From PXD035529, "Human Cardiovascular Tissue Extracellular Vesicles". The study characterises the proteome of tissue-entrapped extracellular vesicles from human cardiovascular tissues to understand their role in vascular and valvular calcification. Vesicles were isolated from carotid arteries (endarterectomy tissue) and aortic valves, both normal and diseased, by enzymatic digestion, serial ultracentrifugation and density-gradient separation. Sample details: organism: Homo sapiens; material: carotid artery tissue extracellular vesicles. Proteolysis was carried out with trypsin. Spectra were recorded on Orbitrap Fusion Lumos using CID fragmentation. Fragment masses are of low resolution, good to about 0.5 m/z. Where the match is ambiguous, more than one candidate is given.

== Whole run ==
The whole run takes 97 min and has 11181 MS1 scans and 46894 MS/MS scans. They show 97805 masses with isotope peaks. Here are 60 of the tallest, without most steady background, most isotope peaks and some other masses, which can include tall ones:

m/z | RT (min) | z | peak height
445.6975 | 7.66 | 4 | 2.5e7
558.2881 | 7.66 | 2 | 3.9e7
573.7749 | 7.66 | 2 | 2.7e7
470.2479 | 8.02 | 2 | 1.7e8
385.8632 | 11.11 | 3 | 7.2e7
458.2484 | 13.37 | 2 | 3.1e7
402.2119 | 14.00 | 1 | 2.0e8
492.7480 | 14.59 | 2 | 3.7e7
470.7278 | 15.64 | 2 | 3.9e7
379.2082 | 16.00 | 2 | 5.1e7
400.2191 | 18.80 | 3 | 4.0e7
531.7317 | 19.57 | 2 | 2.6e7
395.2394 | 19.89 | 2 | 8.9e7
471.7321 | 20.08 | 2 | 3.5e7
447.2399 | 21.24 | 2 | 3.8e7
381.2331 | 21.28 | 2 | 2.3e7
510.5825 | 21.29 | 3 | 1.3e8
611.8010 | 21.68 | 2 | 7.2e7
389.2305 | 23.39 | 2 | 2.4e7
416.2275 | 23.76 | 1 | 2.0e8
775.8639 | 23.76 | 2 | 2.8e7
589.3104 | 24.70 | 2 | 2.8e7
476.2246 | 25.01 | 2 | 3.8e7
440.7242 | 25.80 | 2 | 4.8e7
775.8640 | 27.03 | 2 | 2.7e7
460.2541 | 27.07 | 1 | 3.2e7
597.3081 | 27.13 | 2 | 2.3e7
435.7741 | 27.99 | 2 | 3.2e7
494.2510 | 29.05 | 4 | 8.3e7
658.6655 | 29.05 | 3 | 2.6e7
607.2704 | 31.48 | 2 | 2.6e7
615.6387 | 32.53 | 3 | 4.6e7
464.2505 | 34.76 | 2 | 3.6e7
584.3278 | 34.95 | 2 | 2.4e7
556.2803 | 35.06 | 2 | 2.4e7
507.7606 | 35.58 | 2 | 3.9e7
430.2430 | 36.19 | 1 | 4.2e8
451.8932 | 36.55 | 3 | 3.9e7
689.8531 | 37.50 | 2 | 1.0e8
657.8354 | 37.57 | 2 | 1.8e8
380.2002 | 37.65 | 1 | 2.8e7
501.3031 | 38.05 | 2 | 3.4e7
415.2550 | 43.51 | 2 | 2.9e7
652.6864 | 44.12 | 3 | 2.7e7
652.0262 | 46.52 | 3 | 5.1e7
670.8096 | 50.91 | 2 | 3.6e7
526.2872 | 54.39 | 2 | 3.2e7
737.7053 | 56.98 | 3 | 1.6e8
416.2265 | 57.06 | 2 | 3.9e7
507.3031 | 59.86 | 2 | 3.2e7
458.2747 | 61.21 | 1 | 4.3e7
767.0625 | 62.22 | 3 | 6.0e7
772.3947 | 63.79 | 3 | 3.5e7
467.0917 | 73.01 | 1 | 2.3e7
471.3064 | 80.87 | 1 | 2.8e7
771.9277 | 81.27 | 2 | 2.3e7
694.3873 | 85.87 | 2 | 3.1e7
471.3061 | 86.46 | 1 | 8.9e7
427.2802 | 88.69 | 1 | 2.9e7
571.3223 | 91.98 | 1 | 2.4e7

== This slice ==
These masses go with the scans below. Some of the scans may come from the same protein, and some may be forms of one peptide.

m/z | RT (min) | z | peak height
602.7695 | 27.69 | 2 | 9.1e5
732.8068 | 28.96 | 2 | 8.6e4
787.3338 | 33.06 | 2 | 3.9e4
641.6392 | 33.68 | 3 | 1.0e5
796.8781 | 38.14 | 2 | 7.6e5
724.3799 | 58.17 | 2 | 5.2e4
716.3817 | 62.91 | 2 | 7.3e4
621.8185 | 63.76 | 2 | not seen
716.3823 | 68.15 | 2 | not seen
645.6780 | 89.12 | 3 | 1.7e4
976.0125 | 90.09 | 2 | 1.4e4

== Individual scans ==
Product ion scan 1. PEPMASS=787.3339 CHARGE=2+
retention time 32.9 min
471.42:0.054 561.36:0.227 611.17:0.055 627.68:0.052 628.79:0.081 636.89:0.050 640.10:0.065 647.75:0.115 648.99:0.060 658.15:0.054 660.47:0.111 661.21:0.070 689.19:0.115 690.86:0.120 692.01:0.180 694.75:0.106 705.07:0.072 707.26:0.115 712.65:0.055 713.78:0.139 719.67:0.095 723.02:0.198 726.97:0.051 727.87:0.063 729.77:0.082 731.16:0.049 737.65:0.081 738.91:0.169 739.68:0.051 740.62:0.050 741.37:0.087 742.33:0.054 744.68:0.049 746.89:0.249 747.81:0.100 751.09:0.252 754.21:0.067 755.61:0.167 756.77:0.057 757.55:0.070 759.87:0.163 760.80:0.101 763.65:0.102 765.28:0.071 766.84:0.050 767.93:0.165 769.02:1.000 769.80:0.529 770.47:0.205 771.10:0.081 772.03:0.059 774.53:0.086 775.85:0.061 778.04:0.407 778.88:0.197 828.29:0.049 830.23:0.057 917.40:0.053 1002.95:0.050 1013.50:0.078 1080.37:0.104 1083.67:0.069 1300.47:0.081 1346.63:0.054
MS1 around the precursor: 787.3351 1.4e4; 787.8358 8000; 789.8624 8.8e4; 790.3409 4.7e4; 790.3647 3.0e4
Marked peaks:
mz,ion
561.36,y5+
660.47,y6+
770.47,y8-H2O+
778.04,precursor-H2O++
917.40,y9+
1013.50,b9+
1080.37,y10+
1300.47,y12+
Proposed sequence: WSGYM[Dioxidation]EGAVEAGER
P(correct): 90%
Lower-ranked matches: none close

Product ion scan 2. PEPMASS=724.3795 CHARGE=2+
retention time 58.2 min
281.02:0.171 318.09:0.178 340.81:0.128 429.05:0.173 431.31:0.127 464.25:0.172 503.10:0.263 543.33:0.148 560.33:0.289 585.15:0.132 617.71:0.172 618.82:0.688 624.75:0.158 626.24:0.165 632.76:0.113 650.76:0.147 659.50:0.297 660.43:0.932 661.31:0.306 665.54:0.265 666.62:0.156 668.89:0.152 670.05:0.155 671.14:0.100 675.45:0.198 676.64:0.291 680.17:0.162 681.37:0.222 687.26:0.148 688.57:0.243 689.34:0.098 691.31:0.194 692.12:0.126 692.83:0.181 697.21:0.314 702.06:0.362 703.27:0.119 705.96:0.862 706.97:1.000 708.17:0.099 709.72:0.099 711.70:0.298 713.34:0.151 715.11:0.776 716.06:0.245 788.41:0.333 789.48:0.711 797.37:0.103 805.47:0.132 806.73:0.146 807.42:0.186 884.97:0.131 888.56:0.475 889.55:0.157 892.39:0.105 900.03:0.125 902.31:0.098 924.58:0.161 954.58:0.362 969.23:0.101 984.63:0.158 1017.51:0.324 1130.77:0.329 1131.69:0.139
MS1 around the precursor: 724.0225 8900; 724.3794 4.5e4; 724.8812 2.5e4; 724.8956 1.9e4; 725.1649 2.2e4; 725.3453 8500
Marked peaks:
mz,ion
318.09,b2+
431.31,b3+
464.25,y4+
560.33,b4+
659.50,b5+
660.43,y6+
661.31,y6+ M+1
715.11,precursor-H2O++
788.41,b6+
789.48,y7+
888.56,y8+
889.55,y8+ M+1
984.63,b8+
1017.51,y9+
1130.77,y10+
1131.69,y10+ M+1
Proposed sequence: VW[Dioxidation]LEVEPVGM[Oxidation]LK
P(correct): 90%
Lower-ranked matches: none close

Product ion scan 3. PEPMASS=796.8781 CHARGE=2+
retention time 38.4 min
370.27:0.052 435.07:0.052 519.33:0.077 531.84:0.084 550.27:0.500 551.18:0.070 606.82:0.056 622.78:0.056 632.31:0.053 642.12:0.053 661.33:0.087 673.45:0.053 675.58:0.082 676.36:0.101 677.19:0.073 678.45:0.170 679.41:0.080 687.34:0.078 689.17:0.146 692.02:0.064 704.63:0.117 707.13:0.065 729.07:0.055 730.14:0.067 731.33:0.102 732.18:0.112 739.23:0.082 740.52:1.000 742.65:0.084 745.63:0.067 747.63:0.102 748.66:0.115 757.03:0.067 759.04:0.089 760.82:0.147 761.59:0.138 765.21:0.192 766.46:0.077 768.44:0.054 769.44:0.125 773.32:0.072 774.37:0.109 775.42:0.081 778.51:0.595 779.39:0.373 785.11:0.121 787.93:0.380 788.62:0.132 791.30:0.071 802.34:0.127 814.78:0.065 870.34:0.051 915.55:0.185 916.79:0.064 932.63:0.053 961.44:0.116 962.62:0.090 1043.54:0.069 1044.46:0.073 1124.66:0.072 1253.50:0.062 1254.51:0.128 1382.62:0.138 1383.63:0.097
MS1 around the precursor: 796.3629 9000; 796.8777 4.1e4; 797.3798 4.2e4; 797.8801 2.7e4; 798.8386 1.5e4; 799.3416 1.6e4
Marked peaks:
mz,ion
550.27,y6+
551.18,y6+ M+1
632.31,b5+
661.33,a6+ or y7-NH3+
678.45,y7+
679.41,y7+ M+1
689.17,b6+
692.02,y13++
740.52,y14++
773.32,y8-H2O+
774.37,y8-NH3+ or a7+
787.93,precursor-H2O++
791.30,y8+
802.34,b7+
915.55,b8+
961.44,y10+
962.62,y10+ M+1
1043.54,b9+
1124.66,y11+
1253.50,y12+
1382.62,y13+
1383.63,y13+ M+1
Proposed sequence: LPEEM[Dioxidation]GLLQGSSGDK
P(correct): 90%
Lower-ranked matches: none close

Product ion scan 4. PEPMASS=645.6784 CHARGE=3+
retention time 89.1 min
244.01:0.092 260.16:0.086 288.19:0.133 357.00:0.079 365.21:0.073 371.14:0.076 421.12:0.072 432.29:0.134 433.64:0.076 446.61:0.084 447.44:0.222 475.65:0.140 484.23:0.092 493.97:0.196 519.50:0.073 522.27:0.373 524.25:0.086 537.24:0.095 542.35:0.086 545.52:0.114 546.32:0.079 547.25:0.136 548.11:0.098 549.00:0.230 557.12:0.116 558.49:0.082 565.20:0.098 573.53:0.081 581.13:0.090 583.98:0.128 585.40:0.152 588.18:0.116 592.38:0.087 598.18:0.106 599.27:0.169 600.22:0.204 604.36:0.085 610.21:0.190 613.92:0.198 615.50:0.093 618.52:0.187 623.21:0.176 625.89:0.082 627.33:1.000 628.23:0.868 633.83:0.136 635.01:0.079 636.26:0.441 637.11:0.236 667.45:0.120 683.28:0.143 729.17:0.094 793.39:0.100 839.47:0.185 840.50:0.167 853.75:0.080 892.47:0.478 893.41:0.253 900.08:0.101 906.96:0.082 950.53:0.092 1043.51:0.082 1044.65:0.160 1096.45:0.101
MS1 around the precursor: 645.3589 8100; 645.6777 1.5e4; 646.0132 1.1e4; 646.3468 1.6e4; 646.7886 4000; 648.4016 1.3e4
Marked peaks:
mz,ion
365.21,y3+
493.97,b9++
522.27,b10++
549.00,y9++
627.33,a6+
839.47,b8+
853.75,y15++
892.47,y7+
893.41,y7+ M+1
1043.51,b10+
1096.45,y9+
Proposed sequence: TQLVNVAIFGPPWM[Oxidation]AFK
P(correct): 15%
Lower-ranked matches: TQLVNVAIFGPPW[Oxidation]MAFK [10%]; another sequence or form [75%]

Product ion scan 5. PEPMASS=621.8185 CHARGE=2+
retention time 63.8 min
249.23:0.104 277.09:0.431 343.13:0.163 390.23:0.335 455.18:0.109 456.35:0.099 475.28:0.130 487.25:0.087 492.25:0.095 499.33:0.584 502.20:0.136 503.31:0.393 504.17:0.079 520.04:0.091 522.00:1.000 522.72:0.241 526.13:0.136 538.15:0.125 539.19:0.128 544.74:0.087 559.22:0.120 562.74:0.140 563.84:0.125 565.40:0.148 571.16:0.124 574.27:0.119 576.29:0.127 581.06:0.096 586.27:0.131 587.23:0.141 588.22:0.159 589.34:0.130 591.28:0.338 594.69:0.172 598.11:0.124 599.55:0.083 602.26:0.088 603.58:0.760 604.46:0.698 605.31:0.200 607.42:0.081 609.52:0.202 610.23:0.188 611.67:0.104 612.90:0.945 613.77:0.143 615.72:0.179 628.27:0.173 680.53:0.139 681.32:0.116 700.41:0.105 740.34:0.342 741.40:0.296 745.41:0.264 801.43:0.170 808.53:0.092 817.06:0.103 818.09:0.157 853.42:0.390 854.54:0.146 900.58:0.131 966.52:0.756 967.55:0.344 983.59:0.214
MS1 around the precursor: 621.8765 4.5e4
Marked peaks:
mz,ion
277.09,b2+
390.23,b3+
475.28,a4+
503.31,b4+
504.17,b4+ M+1
565.40,y9++
612.90,precursor-H2O++
740.34,y6+
853.42,y7+
854.54,y7+ M+1
966.52,y8+
967.55,y8+ M+1
Proposed sequence: IM[Dioxidation]LLDEFTTK
P(correct): 40%
Lower-ranked matches: another sequence or form [60%]

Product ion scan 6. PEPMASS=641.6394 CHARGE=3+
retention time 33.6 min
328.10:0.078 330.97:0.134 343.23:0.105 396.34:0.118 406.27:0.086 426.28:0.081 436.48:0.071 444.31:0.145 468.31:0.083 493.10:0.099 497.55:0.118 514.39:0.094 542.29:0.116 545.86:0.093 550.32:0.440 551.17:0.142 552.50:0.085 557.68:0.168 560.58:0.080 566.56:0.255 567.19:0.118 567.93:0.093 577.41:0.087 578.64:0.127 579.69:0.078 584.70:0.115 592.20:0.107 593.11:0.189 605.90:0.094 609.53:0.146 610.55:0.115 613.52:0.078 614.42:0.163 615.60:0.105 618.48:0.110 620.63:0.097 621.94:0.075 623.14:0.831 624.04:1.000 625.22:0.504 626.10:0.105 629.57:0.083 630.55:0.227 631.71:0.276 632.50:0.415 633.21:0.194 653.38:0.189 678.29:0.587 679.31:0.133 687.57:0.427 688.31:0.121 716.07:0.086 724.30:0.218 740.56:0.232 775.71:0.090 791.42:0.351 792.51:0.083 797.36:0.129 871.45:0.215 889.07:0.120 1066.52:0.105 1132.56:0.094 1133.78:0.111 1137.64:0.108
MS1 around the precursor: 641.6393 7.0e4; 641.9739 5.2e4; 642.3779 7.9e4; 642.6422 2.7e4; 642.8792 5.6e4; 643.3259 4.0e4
Compared with scan 3, this peptide measures about 330.15 Da heavier. Recurring here: scan 3's y6+, y7+, y8+ and y14++. Moved by the same mass: scan 3's b7+ to 1132.56 (b10+ here).
Marked peaks:
mz,ion
396.34,y8++
406.27,y4+
426.28,b4-H2O+
444.31,b4+
550.32,y6+
551.17,y6+ M+1
623.14,b11++
678.29,y7+
679.31,y7+ M+1
687.57,b12++
716.07,b13++
740.56,y14++
791.42,y8+
792.51,y8+ M+1
797.36,b7-H2O+ or y15++
889.07,b17++
1132.56,b10+
Proposed sequence: SDKLP[Oxidation]EEM[Oxidation]GLLQGSSGDK
P(correct): 70%
Lower-ranked matches: another sequence or form [30%]

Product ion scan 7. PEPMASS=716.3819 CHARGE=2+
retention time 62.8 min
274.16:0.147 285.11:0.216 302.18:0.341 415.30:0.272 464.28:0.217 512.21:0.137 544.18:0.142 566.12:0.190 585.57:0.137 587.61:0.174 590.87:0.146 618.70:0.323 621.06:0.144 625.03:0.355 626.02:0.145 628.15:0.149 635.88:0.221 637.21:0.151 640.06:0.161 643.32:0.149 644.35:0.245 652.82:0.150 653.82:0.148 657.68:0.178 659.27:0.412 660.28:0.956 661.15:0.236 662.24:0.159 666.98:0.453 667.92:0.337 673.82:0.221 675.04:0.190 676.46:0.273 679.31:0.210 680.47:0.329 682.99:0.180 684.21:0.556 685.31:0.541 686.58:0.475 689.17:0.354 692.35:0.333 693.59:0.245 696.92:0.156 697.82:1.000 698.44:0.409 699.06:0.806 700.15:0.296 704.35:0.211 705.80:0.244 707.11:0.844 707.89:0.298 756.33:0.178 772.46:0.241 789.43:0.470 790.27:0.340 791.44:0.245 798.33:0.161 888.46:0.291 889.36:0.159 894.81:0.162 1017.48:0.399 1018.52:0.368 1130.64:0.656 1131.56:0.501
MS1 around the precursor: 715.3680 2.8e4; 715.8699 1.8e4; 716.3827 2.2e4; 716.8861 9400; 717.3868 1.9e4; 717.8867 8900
Relative to scan 2, the neutral mass is about 16.00 Da lighter. The peaks in common include scan 2's y4+, y6+, y7+, y8+, y9+ and y10+. Moved by the same mass: that scan's b2+ to 302.18, b3+ to 415.30, b4+ to 544.18, b5+ to 643.32, b6+ to 772.46.
Marked peaks:
mz,ion
274.16,a2+
302.18,b2+
415.30,b3+
464.28,y4+
544.18,b4+
643.32,b5+
660.28,y6+
661.15,y6+ M+1
666.98,y11++
707.11,precursor-H2O++
772.46,b6+
789.43,y7+
888.46,y8+
889.36,y8+ M+1
1017.48,y9+
1130.64,y10+
1131.56,y10+ M+1
Proposed sequence: VW[Oxidation]LEVEPVGM[Oxidation]LK
P(correct): 75%
Lower-ranked matches: another sequence or form [25%]

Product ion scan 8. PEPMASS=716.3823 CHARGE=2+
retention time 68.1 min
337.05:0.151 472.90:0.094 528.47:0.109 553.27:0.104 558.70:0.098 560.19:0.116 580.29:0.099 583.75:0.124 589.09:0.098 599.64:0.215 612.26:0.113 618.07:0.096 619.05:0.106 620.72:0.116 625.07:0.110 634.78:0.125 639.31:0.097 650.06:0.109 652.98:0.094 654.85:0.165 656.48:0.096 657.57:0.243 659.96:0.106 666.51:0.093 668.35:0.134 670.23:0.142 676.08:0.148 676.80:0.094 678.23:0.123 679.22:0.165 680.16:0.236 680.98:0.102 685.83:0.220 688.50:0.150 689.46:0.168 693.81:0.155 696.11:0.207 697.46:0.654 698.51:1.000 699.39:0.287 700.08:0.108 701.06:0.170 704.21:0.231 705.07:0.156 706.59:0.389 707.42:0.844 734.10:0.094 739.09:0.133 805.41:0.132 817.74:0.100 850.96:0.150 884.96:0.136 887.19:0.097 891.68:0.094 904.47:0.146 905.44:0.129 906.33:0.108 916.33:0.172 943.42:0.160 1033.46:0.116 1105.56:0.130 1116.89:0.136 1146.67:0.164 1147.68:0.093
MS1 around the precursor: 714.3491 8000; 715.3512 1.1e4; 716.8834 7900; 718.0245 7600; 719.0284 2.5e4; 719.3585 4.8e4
Marked peaks:
mz,ion
528.47,b4+
707.42,precursor-H2O++
805.41,y7+
904.47,y8+
1033.46,y9+
1146.67,y10+
1147.68,y10+ M+1
Proposed sequence: VWLEVEPVGM[Dioxidation]LK
P(correct): 35%
Lower-ranked matches: another sequence or form [65%]

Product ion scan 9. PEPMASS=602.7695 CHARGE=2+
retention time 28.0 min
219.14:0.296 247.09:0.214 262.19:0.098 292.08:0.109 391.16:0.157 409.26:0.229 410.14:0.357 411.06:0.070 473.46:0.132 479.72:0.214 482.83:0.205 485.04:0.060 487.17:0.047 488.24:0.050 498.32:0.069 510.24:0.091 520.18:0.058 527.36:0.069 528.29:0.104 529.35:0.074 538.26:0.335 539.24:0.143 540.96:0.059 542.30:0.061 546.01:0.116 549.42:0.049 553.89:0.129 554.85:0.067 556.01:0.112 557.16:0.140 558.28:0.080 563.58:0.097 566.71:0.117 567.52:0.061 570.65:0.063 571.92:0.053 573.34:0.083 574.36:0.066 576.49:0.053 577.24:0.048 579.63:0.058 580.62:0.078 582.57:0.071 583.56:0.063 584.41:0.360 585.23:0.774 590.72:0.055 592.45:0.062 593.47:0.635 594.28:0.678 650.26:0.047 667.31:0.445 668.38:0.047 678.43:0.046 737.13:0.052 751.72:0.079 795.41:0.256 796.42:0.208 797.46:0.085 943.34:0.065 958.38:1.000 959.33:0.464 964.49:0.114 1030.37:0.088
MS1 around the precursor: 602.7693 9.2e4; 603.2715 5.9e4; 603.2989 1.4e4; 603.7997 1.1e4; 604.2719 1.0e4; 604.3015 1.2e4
Marked peaks:
mz,ion
219.14,a2+
247.09,b2+
262.19,y2+
391.16,y3-H2O+
409.26,y3+
410.14,b3+
411.06,b3+ M+1
479.72,y7++
510.24,a4+
538.26,y4+
539.24,y4+ M+1
593.47,precursor-H2O++
667.31,y5+
668.38,y5+ M+1
795.41,y6+
943.34,b7+
958.38,y7+
959.33,y7+ M+1
1030.37,b8+
Proposed sequence: FVM[Dioxidation]QEEFSR
P(correct): 90%
Lower-ranked matches: none close

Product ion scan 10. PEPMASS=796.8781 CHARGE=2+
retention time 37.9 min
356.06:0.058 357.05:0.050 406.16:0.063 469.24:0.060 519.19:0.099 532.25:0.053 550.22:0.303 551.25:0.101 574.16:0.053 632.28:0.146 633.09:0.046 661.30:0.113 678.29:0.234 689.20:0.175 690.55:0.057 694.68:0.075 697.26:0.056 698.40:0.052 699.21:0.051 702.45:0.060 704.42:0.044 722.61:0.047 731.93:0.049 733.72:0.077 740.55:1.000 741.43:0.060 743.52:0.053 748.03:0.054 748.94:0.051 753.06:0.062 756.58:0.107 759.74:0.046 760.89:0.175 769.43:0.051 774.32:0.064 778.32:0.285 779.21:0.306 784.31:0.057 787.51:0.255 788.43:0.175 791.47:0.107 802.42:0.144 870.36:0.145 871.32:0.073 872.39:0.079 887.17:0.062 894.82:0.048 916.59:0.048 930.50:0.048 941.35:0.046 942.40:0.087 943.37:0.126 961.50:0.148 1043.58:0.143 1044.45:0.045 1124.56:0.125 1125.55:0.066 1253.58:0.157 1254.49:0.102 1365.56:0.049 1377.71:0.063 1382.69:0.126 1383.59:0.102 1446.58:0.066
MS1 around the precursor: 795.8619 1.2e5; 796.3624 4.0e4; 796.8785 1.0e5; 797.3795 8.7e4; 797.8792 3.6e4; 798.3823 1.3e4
Same precursor as scan 3. The peaks in common include that scan's y6+, y7+, y8+, y10+, y11+, y12+, y13+ and y14++.
Marked peaks:
mz,ion
406.16,y4+
469.24,b4+
532.25,y6-H2O+
550.22,y6+
551.25,y6+ M+1
632.28,b5+
633.09,b5+ M+1
661.30,a6+ or y7-NH3+
678.29,y7+
689.20,b6+
740.55,y14++
784.31,b7-H2O+
791.47,y8+
802.42,b7+
961.50,y10+
1043.58,b9+
1044.45,b9+ M+1
1124.56,y11+
1125.55,y11+ M+1
1253.58,y12+
1254.49,y12+ M+1
1365.56,y13-NH3+
1382.69,y13+
1383.59,y13+ M+1
1446.58,b14+
Proposed sequence: LPEEM[Dioxidation]GLLQGSSGDK
P(correct): 90%
Lower-ranked matches: none close

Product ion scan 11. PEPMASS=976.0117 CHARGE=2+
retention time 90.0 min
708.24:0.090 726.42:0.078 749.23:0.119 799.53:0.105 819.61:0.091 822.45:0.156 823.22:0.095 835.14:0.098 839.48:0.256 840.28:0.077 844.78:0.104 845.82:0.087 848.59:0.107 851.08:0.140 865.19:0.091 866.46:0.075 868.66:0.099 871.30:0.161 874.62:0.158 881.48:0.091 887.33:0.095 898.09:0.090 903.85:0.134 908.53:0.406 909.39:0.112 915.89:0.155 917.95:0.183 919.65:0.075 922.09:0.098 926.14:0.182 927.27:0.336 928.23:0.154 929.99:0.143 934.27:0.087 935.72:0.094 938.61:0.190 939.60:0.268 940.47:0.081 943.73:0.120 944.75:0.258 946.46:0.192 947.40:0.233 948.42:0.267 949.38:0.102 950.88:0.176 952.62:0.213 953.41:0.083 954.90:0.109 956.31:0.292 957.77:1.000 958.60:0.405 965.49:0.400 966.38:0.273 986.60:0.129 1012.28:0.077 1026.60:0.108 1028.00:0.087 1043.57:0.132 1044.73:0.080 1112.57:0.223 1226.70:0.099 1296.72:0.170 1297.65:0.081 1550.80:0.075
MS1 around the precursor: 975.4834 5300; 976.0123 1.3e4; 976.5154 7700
Marked peaks:
mz,ion
726.42,b7+
839.48,b8+
840.28,b8+ M+1
908.53,y7+
909.39,y7+ M+1
948.42,y8-NH3+
949.38,y8-NH3+ M+1
965.49,y8+
966.38,y8+ M+1
986.60,b9+
1026.60,b10-NH3+
1043.57,b10+
1044.73,b10+ M+1
1112.57,y9+
1296.72,y11+
1297.65,y11+ M+1
Proposed sequence: TQLVNVAIFGPPWM[Dioxidation]AFK
P(correct): 25%
Lower-ranked matches: TQLVNVAIFGPPW[Dioxidation]MAFK [10%]; another sequence or form [65%]

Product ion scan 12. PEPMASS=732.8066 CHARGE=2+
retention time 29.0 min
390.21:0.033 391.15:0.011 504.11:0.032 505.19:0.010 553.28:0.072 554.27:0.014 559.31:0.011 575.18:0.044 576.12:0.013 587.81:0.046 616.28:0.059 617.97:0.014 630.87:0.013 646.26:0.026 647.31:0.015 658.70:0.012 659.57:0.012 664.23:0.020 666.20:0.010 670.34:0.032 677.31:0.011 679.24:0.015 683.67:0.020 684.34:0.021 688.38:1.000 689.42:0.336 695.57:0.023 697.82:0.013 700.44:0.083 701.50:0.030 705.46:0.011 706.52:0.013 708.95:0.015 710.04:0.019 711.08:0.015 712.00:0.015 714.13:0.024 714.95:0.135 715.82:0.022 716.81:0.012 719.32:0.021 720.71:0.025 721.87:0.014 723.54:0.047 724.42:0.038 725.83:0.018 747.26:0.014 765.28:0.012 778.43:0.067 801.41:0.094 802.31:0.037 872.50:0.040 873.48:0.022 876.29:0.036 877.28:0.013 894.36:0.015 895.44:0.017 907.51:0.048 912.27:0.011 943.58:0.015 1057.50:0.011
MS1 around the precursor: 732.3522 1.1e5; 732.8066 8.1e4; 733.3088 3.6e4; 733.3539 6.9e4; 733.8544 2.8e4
Marked peaks:
mz,ion
390.21,y3+
391.15,y3+ M+1
504.11,b4-H2O+
553.28,y4+
554.27,y4+ M+1
575.18,b5-H2O+
646.26,b6-H2O+
700.44,y5+
701.50,y5+ M+1
801.41,y6+
802.31,y6+ M+1
872.50,y7+
873.48,y7+ M+1
Proposed sequence: EM[Dioxidation]NDAATFYTNR
P(correct): 85%
Lower-ranked matches: another sequence or form [15%]

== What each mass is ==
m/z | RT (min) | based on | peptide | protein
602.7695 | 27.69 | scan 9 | FVM[Dioxidation]QEEFSR | PDIA3
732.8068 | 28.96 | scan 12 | EM[Dioxidation]NDAATFYTNR | CAP2
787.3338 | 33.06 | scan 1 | WSGYM[Dioxidation]EGAVEAGER | MAOA (or a close relative)
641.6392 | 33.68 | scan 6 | SDKLP[Oxidation]EEM[Oxidation]GLLQGSSGDK (uncertain) | MCAM, if the peptide is right
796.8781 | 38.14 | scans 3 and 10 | LPEEM[Dioxidation]GLLQGSSGDK | MCAM
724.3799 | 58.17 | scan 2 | VW[Dioxidation]LEVEPVGM[Oxidation]LK | MCAM
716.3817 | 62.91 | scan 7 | VW[Oxidation]LEVEPVGM[Oxidation]LK (uncertain) | MCAM, if the peptide is right
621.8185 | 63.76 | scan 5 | IM[Dioxidation]LLDEFTTK (only a guess) | STXBP3, if the peptide is right
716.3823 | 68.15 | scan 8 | VWLEVEPVGM[Dioxidation]LK (only a guess) | MCAM, if the peptide is right
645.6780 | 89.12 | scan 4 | TQLVNVAIFGPPWM[Oxidation]AFK (only a guess) | MCAM, if the peptide is right
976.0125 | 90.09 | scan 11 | TQLVNVAIFGPPWM[Dioxidation]AFK (only a guess) | MCAM, if the peptide is right

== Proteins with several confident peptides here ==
- Scans 2, 3 and 10: 2 peptides of Cell surface glycoprotein MUC18 (MCAM, P43121). These scans cover residues 252-263 and 617-631 of its 646 residues. Scans 4, 6, 7, 8 and 11 may belong here too.